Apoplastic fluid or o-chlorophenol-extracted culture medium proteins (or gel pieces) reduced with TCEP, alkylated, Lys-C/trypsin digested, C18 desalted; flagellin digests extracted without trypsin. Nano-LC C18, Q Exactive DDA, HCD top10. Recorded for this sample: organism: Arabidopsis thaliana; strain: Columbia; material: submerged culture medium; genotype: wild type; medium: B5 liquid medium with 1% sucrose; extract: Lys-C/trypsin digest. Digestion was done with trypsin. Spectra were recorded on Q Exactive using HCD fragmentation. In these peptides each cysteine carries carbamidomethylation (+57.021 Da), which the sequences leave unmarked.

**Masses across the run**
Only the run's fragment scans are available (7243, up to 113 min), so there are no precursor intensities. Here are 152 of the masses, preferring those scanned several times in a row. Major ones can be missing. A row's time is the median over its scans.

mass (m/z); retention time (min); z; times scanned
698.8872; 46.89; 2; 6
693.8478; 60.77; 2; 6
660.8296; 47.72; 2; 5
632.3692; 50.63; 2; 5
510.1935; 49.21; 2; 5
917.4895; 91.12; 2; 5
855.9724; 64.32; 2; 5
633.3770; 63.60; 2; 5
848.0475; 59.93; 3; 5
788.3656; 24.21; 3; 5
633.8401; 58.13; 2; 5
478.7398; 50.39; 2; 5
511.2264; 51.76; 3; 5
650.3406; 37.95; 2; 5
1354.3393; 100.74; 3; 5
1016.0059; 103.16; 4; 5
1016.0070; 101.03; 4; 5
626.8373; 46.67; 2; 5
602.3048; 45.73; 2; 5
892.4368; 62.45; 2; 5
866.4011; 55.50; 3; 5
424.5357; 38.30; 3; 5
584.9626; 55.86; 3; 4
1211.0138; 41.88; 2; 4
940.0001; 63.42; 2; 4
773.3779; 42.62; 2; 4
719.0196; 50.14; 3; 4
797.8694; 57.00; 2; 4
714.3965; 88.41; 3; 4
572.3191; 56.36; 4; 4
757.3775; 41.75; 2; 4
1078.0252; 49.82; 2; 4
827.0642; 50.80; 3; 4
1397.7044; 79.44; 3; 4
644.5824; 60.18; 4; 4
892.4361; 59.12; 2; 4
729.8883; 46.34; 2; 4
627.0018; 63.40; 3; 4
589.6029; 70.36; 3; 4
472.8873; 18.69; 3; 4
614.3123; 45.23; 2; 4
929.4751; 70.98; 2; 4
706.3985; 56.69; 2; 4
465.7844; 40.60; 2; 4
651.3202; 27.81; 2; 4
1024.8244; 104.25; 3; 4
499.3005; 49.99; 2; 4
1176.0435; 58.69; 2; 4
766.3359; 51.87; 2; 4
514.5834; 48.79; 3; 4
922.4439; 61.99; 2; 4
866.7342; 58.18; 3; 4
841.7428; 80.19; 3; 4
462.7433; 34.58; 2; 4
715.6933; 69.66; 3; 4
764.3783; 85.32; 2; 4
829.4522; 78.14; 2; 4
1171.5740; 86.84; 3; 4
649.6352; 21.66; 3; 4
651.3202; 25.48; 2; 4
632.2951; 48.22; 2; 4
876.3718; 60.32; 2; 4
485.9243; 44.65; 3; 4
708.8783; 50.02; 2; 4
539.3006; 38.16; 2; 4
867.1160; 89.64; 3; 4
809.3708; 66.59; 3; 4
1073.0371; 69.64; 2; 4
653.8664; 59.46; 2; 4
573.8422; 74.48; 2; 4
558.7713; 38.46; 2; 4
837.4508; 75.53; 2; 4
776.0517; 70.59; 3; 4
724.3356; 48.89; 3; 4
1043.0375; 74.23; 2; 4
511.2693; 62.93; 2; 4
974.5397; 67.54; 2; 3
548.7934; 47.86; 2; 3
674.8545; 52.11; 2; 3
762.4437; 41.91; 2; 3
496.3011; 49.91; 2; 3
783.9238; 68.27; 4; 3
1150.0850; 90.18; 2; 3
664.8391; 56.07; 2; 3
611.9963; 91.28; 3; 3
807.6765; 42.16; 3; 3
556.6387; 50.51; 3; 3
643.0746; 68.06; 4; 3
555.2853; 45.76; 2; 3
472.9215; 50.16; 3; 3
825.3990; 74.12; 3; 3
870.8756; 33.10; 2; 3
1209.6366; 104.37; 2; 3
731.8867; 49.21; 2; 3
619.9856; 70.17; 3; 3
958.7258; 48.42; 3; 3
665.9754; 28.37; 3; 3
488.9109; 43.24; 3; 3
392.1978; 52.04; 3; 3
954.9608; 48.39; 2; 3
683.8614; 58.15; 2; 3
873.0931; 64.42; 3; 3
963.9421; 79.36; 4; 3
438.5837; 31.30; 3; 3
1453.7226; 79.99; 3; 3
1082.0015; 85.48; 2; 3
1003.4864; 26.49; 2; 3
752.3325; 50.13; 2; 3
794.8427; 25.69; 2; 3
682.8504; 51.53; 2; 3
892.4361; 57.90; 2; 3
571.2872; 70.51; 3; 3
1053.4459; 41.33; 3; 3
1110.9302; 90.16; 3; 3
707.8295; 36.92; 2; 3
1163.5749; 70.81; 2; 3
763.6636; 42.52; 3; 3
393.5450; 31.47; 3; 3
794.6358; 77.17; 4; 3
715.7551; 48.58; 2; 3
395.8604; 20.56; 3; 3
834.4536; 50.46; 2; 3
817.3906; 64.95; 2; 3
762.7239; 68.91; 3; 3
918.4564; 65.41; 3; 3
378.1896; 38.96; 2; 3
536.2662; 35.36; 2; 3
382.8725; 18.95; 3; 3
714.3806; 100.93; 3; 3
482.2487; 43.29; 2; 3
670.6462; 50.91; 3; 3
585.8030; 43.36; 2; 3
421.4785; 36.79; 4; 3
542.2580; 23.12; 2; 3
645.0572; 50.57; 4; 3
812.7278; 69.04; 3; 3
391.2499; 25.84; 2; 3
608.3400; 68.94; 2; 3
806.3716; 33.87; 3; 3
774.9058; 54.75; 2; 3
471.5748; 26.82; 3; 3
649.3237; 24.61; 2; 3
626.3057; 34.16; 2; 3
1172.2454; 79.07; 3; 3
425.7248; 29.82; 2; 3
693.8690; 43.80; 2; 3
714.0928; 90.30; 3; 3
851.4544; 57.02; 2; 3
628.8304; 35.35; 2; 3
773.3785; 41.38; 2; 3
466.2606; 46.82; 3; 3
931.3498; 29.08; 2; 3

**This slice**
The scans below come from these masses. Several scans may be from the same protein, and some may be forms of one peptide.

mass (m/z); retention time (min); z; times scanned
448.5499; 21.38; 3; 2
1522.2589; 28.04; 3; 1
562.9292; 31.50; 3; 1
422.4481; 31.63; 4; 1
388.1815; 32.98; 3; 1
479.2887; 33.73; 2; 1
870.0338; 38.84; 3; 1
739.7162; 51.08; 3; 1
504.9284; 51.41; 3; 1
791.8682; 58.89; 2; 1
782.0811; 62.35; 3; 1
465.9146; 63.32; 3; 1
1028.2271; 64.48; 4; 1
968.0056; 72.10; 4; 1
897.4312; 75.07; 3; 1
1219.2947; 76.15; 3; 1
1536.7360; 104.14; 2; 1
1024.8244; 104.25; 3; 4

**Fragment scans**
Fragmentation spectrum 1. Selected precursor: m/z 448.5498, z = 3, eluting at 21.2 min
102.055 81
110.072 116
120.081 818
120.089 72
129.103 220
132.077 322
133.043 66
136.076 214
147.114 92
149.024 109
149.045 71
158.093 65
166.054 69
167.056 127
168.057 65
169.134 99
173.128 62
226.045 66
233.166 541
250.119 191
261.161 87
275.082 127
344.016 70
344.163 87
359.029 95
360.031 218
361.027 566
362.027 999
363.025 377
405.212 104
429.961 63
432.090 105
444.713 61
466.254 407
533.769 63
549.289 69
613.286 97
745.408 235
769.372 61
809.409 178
Ion assignments: 466.254 = y4; 613.286 = y5; 809.409 = y7; 405.212 = y7²⁺; 261.161 = b2; 158.093 = y1-NH3; 549.289 = y5-CH4SO; 745.408 = y7-CH4SO; 233.166 = a2; 344.163 = internal PVM[+15.9949]; 110.072 = immonium H; 120.081 = immonium F; 133.043 = immonium C(cam)
ID: FINCPVM[+15.9949]PHGR
Probability correct: 90%
From: Ribonuclease 3 (RNS3, P42815, Arabidopsis thaliana)

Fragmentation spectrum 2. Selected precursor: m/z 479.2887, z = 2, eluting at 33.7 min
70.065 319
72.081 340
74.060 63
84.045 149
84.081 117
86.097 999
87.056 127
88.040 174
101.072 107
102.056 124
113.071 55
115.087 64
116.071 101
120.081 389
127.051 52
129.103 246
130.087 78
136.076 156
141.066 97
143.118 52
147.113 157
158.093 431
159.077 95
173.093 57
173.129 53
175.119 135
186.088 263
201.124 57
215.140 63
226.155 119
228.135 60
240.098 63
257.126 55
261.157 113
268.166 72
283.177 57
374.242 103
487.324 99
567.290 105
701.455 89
Ion assignments: 147.113 = y1; 261.157 = y2; 374.242 = y3; 487.324 = y4; 701.455 = y6; 186.088 = b2; 257.126 = b3; 129.103 = y1-H2O; 130.087 = y1-NH3; 240.098 = b3-NH3; 87.056 = a1; 158.093 = a2; 173.093 = internal AT; 215.140 = internal TL; 228.135 = internal LN; 74.060 = immonium T; 84.081 = immonium K-NH3; 86.097 = immonium L/I
ID: NAATLLLNK
Probability correct: 99%
From: Nudix hydrolase 3 (NUDT3, Q8L831, Arabidopsis thaliana)

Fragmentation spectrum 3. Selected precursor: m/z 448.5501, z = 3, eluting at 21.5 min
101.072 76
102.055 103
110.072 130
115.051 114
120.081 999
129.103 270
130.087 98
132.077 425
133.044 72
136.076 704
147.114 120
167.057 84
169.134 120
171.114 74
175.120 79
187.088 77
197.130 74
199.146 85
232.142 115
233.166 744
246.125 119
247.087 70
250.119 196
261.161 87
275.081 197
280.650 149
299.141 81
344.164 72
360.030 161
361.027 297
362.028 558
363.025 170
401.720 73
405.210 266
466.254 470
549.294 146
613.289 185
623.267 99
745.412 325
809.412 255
Same precursor as scan 1 and at about the same time. Shared peaks include that scan's b2, y4, y5, y7 and y7²⁺.
Ion assignments: 175.120 = y1; 232.142 = y2; 466.254 = y4; 613.289 = y5; 809.412 = y7; 405.210 = y7²⁺; 261.161 = b2; 549.294 = y5-CH4SO; 745.412 = y7-CH4SO; 233.166 = a2; 344.164 = internal PVM[+15.9949]; 110.072 = immonium H; 120.081 = immonium F; 133.044 = immonium C(cam)
ID: FINCPVM[+15.9949]PHGR
Probability correct: 99%
From: Ribonuclease 3 (RNS3, P42815, Arabidopsis thaliana)

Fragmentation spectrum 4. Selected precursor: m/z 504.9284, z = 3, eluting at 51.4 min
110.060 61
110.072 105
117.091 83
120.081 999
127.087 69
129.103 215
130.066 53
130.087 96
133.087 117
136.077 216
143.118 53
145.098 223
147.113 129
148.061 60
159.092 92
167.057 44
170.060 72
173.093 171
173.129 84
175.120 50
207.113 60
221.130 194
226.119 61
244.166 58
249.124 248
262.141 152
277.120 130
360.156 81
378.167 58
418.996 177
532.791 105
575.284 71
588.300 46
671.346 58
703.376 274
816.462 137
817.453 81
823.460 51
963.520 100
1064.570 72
Ion assignments: 147.113 = y1; 262.141 = y2; 703.376 = y6; 816.462 = y7; 963.520 = y8; 1064.570 = y9; 532.791 = y9²⁺; 173.093 = b2; 129.103 = y1-H2O; 130.087 = y1-NH3; 145.098 = a2; 221.130 = internal TF-CO; 249.124 = internal TF; 277.120 = internal FE; 360.156 = internal TFE-H2O; 378.167 = internal TFE; 120.081 = immonium F
ID: ATFETFIGIRDDK
Probability correct: 99%
From: Nudix hydrolase 3 (NUDT3, Q8L831, Arabidopsis thaliana)

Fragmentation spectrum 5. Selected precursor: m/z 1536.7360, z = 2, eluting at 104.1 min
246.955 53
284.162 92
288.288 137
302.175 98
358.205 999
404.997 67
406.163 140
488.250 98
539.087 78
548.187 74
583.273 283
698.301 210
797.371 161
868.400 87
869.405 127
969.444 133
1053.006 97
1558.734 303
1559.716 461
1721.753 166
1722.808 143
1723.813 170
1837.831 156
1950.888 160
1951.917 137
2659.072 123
Ion assignments: 583.273 = y5; 698.301 = y6; 797.371 = y7; 868.400 = y8; 1558.734 = y14; 302.175 = b3; 284.162 = b3-H2O; 406.163 = internal FEE
ID: STLLGFEEFVLDYPSEYITAVDGTYDK
Probability correct: 90%
From: PYK10-binding protein 1 (PBP1, O04314, Arabidopsis thaliana)

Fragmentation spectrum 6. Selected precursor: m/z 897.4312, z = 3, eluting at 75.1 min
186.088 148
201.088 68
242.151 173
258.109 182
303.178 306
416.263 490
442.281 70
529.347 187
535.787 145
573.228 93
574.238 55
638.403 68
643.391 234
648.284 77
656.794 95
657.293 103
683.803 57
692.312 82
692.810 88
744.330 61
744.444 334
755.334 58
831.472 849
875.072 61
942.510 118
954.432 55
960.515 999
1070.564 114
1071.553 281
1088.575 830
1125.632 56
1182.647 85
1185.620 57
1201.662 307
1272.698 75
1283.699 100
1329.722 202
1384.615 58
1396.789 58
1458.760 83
Ion assignments: none
ID: none found

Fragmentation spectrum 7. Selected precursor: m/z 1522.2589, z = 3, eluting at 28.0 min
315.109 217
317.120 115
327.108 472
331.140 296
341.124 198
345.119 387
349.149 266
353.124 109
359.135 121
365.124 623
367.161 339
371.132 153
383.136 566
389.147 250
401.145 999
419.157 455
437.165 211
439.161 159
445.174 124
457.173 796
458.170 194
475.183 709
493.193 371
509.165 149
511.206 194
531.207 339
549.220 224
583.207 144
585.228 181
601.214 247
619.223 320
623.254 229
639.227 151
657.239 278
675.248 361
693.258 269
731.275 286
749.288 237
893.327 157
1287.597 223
Ion assignments: none
ID: no reliable match

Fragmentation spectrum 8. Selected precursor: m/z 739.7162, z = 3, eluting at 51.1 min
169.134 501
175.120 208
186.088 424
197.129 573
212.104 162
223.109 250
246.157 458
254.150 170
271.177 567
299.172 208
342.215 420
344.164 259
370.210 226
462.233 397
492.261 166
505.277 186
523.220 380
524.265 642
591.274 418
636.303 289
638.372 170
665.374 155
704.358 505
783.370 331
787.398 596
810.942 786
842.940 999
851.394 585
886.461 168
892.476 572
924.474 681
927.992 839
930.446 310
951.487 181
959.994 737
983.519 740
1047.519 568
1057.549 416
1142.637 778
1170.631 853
Ion assignments: 175.120 = y1; 246.157 = y2; 462.233 = y4; 591.274 = y5; 704.358 = y6; 851.394 = y7; 1047.519 = y9; 524.265 = y9²⁺; 842.940 = y15²⁺; 924.474 = y16²⁺; 959.994 = y17²⁺; 186.088 = b3; 299.172 = b4; 370.210 = b5; 1057.549 = b11; 1170.631 = b12; 223.109 = y4-NH3²⁺; 787.398 = y7-CH4SO; 886.461 = y8-CH4SO; 983.519 = y9-CH4SO; 492.261 = y9-CH4SO²⁺; 810.942 = y15-CH4SO²⁺; 892.476 = y16-CH4SO²⁺; 927.992 = y17-CH4SO²⁺; 951.487 = y17-NH3²⁺; 271.177 = a4; 342.215 = a5; 1142.637 = a12; 169.134 = internal PV-CO; 197.129 = internal PV; 344.164 = internal PVM[+15.9949]
ID: GAGLAYPVRDGIPVM[+15.9949]LESEAR
Probability correct: 99%
From: UPF0434 protein PSPTO_3844 (PSPTO_3844, Q87YF6, Pseudomonas syringae)

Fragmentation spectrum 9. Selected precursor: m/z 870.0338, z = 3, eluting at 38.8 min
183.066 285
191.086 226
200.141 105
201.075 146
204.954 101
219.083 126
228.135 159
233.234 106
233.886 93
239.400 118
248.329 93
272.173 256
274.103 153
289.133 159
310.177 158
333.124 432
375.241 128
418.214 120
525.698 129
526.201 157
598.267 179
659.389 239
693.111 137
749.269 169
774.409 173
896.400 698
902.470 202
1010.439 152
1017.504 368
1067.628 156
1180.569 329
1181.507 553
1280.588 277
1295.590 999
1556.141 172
Ion assignments: 310.177 = y2; 598.267 = y5; 896.400 = y8; 1010.439 = y9; 1181.507 = y11; 1280.588 = y12; 274.103 = b3; 749.269 = b7-NH3
ID: TDGACNFSGTGM[+15.9949]IVGNNPSNGACKY
Probability correct: 90%
From: glucan endo-1,3-beta-D-glucosidase (AXX17_At3g50020, A0A178VAF7, Arabidopsis thaliana)
Likely also present: SMNIDYDQDGQVVTR (2+), giving 219.083 = b2; 333.124 = b3; 659.389 = y6; 774.409 = y7; 902.470 = y8; 1017.504 = y9; 1180.569 = y10; 1295.590 = y11

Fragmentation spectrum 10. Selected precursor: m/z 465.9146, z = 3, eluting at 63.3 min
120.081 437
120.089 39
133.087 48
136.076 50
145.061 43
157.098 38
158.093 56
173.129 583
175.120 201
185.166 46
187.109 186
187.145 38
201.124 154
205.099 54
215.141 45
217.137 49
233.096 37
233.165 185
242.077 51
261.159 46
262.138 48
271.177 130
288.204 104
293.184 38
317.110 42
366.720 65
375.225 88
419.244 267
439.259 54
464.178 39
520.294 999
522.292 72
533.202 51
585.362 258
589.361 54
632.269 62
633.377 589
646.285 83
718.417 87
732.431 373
Ion assignments: 175.120 = y1; 288.204 = y2; 419.244 = y3; 520.294 = y4; 633.377 = y5; 366.720 = y6²⁺; 261.159 = b2; 158.093 = y1-NH3; 271.177 = y2-NH3; 646.285 = b7-H2O; 233.165 = a2; 145.061 = internal GS; 187.109 = internal SV; 187.145 = internal IT-CO; 205.099 = internal FG; 215.141 = internal IT; 233.096 = internal TM; 317.110 = internal GSDG; 120.081 = immonium F
ID: IFGSDGSVITMLR
Probability correct: 99%
From: PYK10-binding protein 1 (PBP1, O04314, Arabidopsis thaliana) (or a close relative)

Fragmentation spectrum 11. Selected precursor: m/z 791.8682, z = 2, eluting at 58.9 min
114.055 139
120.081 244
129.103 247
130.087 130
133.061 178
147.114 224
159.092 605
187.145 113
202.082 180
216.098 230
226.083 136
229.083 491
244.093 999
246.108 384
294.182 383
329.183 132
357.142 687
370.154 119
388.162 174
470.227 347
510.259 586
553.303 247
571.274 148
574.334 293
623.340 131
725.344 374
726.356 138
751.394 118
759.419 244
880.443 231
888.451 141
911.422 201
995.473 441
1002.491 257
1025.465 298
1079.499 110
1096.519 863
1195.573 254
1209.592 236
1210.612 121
Ion assignments: 147.114 = y1; 553.303 = y5; 725.344 = y7; 911.422 = y8; 1025.465 = y9; 1195.573 = y11; 202.082 = b2; 388.162 = b3; 129.103 = y1-H2O; 130.087 = y1-NH3; 370.154 = b3-H2O; 159.092 = immonium W
ID: NSWGLNWGDSGYVK
Probability correct: 99%
From: Probable cysteine protease RDL2 (RDL2, Q9LT77, Arabidopsis thaliana)

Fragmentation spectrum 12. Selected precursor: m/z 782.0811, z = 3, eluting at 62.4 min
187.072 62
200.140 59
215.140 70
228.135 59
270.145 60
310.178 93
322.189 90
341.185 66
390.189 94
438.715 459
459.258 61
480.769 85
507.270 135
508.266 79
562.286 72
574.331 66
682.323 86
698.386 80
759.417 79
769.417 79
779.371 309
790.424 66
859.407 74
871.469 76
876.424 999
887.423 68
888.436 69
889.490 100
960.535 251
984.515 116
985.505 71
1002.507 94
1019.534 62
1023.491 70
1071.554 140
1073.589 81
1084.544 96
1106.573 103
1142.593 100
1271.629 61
Ion assignments: 310.178 = y2; 698.386 = y5; 769.417 = y6; 984.515 = y8; 1071.554 = y9; 1142.593 = y10; 1271.629 = y11; 507.270 = b5; 790.424 = b8; 889.490 = b9; 960.535 = b10; 480.769 = b10²⁺; 341.185 = y5-NH3²⁺; 871.469 = b9-H2O
ID: AVAHQPVSVAIEASSQAFQLYK
Probability correct: 99%
From: Probable cysteine protease RDL2 (RDL2, Q9LT77, Arabidopsis thaliana)
Likely also present: VSTAIDM[+15.9949]TLIGNSFPPSSGEFR (3+), giving 322.189 = y2; 682.323 = y6; 779.371 = y7; 876.424 = y8; 1023.491 = y9

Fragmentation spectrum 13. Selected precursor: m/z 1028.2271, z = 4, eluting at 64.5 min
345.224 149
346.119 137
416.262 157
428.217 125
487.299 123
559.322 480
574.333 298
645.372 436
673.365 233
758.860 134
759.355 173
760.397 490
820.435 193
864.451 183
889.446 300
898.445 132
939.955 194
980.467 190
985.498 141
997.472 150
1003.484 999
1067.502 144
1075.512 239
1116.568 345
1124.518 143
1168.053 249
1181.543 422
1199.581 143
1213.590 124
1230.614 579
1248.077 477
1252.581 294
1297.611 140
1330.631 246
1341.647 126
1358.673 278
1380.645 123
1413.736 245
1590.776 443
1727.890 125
Ion assignments: 559.322 = y5; 673.365 = y6; 820.435 = y7; 980.467 = y8; 1067.502 = y9; 1124.518 = y10; 1181.543 = y11; 1252.581 = y12; 1380.645 = y13; 1590.776 = y15; 939.955 = y17²⁺; 997.472 = y18²⁺; 1075.512 = y20²⁺; 1168.053 = y22²⁺; 1248.077 = y23²⁺; 1297.611 = y24²⁺; 1330.631 = b13; 346.119 = internal CGQ
ID: SGATNTQLQDSINWVCGQGVDCKPIQAGGSCFNPSSLR
Probability correct: 90%
From: glucan endo-1,3-beta-D-glucosidase (AXX17_At3g50020, A0A178VAF7, Arabidopsis thaliana)

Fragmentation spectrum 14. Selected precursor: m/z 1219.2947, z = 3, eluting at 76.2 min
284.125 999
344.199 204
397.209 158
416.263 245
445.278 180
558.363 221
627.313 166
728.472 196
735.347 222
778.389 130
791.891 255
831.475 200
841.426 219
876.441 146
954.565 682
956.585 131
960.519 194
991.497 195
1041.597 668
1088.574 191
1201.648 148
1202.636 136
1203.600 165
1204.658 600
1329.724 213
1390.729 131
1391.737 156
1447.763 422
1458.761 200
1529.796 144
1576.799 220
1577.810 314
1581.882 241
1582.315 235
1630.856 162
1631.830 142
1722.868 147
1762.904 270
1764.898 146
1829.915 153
Ion assignments: 445.278 = y4; 558.363 = y5; 728.472 = y7; 954.565 = y9; 1041.597 = y10; 1204.658 = y11; 1390.729 = y12; 1447.763 = y13; 1576.799 = y14; 1762.904 = y16; 1458.761 = y26²⁺; 841.426 = b15²⁺; 284.125 = internal PAD; 344.199 = internal PFV; 397.209 = internal LPAD; 627.313 = internal PADPFV; 1391.737 = y12 iso1; 1577.810 = y14 iso1
ID: VLPADPFVINHPDEHLVSVEGWYSPEGIIQGIK
Probability correct: 90%
From: PYK10-binding protein 1 (PBP1, O04314, Arabidopsis thaliana)

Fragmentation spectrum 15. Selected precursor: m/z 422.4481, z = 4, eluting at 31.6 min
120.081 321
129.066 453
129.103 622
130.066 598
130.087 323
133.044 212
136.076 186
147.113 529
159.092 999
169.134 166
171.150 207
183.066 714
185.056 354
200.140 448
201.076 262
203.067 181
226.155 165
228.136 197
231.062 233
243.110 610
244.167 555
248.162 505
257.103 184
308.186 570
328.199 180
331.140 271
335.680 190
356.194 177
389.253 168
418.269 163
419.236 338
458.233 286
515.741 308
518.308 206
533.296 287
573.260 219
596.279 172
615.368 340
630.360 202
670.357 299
Ion assignments: 147.113 = y1; 248.162 = y2; 418.269 = y4; 533.296 = y5; 670.357 = y6; 335.680 = y6²⁺; 458.233 = y9²⁺; 515.741 = y10²⁺; 573.260 = y11²⁺; 129.066 = b2; 243.110 = b3; 356.194 = b4; 129.103 = y1-H2O; 130.087 = y1-NH3; 328.199 = a4; 159.092 = immonium W
ID: GANLWDDGSTHDAVTK
Probability correct: 99%
From: PYK10-binding protein 1 (PBP1, O04314, Arabidopsis thaliana)

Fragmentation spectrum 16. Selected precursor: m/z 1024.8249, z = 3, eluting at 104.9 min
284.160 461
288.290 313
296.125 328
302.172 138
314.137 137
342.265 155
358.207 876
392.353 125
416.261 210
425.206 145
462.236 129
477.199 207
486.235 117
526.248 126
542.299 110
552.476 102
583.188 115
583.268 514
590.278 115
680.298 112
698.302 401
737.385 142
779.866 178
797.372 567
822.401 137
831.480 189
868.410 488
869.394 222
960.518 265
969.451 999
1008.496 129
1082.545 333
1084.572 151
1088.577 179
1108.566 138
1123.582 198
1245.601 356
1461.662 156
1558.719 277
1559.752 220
Same neutral mass as scan 5, at another charge. Shared peaks include that scan's b3, y5, y6, y7, y8 and y14.
Ion assignments: 425.206 = y3; 526.248 = y4; 583.268 = y5; 698.302 = y6; 797.372 = y7; 868.410 = y8; 969.451 = y9; 1082.545 = y10; 1245.601 = y11; 1461.662 = y13; 1558.719 = y14; 779.866 = y14²⁺; 302.172 = b3; 1123.582 = b10; 680.298 = y6-H2O; 284.160 = b3-H2O; 296.125 = internal PSE-H2O; 314.137 = internal PSE; 477.199 = internal YPSE
ID: STLLGFEEFVLDYPSEYITAVDGTYDK
Probability correct: 99%
From: PYK10-binding protein 1 (PBP1, O04314, Arabidopsis thaliana)

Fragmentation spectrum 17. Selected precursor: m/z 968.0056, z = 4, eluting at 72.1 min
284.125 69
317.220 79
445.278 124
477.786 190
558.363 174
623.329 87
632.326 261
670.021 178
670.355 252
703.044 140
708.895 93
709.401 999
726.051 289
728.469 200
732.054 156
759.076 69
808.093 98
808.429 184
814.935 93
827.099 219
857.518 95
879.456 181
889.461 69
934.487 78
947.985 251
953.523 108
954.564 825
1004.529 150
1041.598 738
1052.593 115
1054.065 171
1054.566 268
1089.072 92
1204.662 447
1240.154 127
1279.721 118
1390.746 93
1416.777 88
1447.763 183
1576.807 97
Relative to scan 14, the neutral mass is about 213.13 Da heavier. Recurring here: scan 14's y5, y7, y9, y10, y11, y12, y13 and y14. Shifted by that mass, divided by the ion's charge: that scan's b15²⁺ to 947.985 (b17²⁺ here).
Ion assignments: 317.220 = y3; 445.278 = y4; 558.363 = y5; 728.469 = y7; 857.518 = y8; 954.564 = y9; 477.786 = y9²⁺; 1041.598 = y10; 1204.662 = y11; 1390.746 = y12; 1447.763 = y13; 1576.807 = y14; 709.401 = b7; 953.523 = b9; 1052.593 = b10; 1279.721 = b12; 1416.777 = b13; 708.895 = b13²⁺; 814.935 = b15²⁺; 879.456 = b16²⁺; 947.985 = b17²⁺; 632.326 = b17³⁺; 1004.529 = b18²⁺; 670.021 = b18³⁺; 1054.065 = b19²⁺; 703.044 = b19³⁺; 732.054 = b20³⁺; 808.093 = b22³⁺; 1240.154 = b23²⁺; 827.099 = b23³⁺; 1089.072 = b20-NH3²⁺; 284.125 = internal PAD; 670.355 = b18³⁺ iso1; 808.429 = b22³⁺ iso1; 1054.566 = b19²⁺ iso1
ID: GRVLPADPFVINHPDEHLVSVEGWYSPEGIIQGIK
Probability correct: 99%
From: PYK10-binding protein 1 (PBP1, O04314, Arabidopsis thaliana)

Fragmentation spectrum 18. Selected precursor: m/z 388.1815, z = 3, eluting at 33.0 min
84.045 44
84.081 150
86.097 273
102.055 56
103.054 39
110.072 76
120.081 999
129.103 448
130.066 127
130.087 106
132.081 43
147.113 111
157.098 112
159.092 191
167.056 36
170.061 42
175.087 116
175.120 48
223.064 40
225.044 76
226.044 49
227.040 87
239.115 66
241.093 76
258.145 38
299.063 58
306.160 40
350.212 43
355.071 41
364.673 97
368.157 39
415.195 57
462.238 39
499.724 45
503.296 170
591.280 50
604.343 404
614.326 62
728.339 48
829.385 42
Ion assignments: 147.113 = y1; 462.238 = y3; 591.280 = y4; 728.339 = y5; 364.673 = y5²⁺; 829.385 = y6; 415.195 = y6²⁺; 129.103 = y1-H2O; 130.087 = y1-NH3; 258.145 = y2-H2O; 499.724 = y7-NH3²⁺; 306.160 = a2; 239.115 = internal TH; 368.157 = internal THE; 84.045 = immonium E-H2O; 84.081 = immonium K-NH3; 102.055 = immonium E; 110.072 = immonium H; 120.081 = immonium F; 159.092 = immonium W
ID: FWTHEWEK
Probability correct: 99%
From: Ribonuclease 3 (RNS3, P42815, Arabidopsis thaliana)

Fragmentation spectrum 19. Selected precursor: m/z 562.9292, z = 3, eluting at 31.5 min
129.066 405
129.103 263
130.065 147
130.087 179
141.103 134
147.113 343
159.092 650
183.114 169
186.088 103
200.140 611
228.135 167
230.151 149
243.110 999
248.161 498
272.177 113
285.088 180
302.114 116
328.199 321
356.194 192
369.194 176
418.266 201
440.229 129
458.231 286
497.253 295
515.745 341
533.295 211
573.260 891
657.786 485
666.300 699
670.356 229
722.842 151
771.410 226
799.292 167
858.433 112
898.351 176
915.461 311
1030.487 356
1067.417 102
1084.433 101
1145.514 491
Same neutral mass as scan 15, in a different charge state and at about the same time. Recurring here: scan 15's y1, y2, y4, y5, y6, y9²⁺, y10²⁺ and y11²⁺.
Ion assignments: 147.113 = y1; 248.161 = y2; 418.266 = y4; 533.295 = y5; 670.356 = y6; 771.410 = y7; 858.433 = y8; 915.461 = y9; 458.231 = y9²⁺; 1030.487 = y10; 515.745 = y10²⁺; 1145.514 = y11; 573.260 = y11²⁺; 666.300 = y12²⁺; 722.842 = y13²⁺; 129.066 = b2; 243.110 = b3; 356.194 = b4; 129.103 = y1-H2O; 130.087 = y1-NH3; 230.151 = y2-H2O; 657.786 = y12-NH3²⁺; 328.199 = a4; 186.088 = internal AN; 200.140 = internal NL-CO; 228.135 = internal NL; 302.114 = internal WD; 159.092 = immonium W
ID: GANLWDDGSTHDAVTK
Probability correct: 99%
From: PYK10-binding protein 1 (PBP1, O04314, Arabidopsis thaliana)

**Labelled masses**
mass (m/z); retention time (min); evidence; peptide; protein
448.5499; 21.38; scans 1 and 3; FINCPVM[+15.9949]PHGR; RNS3
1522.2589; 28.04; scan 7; not assigned; -
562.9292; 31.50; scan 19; GANLWDDGSTHDAVTK; PBP1
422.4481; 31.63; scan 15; GANLWDDGSTHDAVTK; PBP1
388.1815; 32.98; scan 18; FWTHEWEK; RNS3
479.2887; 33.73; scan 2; NAATLLLNK; NUDT3
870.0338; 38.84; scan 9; TDGACNFSGTGM[+15.9949]IVGNNPSNGACKY; glucan endo-1,3-beta-D-glucosidase (A0A178VAF7)
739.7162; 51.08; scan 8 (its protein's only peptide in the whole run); GAGLAYPVRDGIPVM[+15.9949]LESEAR; PSPTO_3844 (rests on one peptide)
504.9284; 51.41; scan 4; ATFETFIGIRDDK; NUDT3
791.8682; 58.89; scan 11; NSWGLNWGDSGYVK; RDL2
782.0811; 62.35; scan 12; AVAHQPVSVAIEASSQAFQLYK; RDL2
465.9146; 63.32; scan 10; IFGSDGSVITMLR; PBP1 (or a close relative)
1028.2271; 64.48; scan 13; SGATNTQLQDSINWVCGQGVDCKPIQAGGSCFNPSSLR; glucan endo-1,3-beta-D-glucosidase (A0A178VAF7)
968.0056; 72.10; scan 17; GRVLPADPFVINHPDEHLVSVEGWYSPEGIIQGIK; PBP1
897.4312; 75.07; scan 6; not assigned; -
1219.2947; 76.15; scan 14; VLPADPFVINHPDEHLVSVEGWYSPEGIIQGIK; PBP1
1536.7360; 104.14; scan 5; STLLGFEEFVLDYPSEYITAVDGTYDK; PBP1
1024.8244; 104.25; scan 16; STLLGFEEFVLDYPSEYITAVDGTYDK; PBP1

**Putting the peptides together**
- Scans 1, 3 and 18: 2 peptides of Ribonuclease 3 (RNS3, P42815, Arabidopsis thaliana). These scans cover residues 107-114 and 202-212 of its 222 residues.
- Scans 2 and 4: 2 peptides of Nudix hydrolase 3 (NUDT3, Q8L831, Arabidopsis thaliana). These scans cover residues 467-479 and 728-736 of its 772 residues.
- Scans 5, 10, 14, 15, 16, 17 and 19: 5 peptides of PYK10-binding protein 1 (PBP1, O04314, Arabidopsis thaliana). These scans cover residues 12-27, 60-94 and 208-247 of its 298 residues. 1 of the peptides could also come from a close relative.
- Scans 9 and 13: 2 peptides of glucan endo-1,3-beta-D-glucosidase (AXX17_At3g50020, A0A178VAF7, Arabidopsis thaliana). These scans cover residues 371-408 and 425-449 of its 449 residues.
- Scans 11 and 12: 2 peptides of Probable cysteine protease RDL2 (RDL2, Q9LT77, Arabidopsis thaliana). These scans cover residues 258-279 and 313-326 of its 362 residues.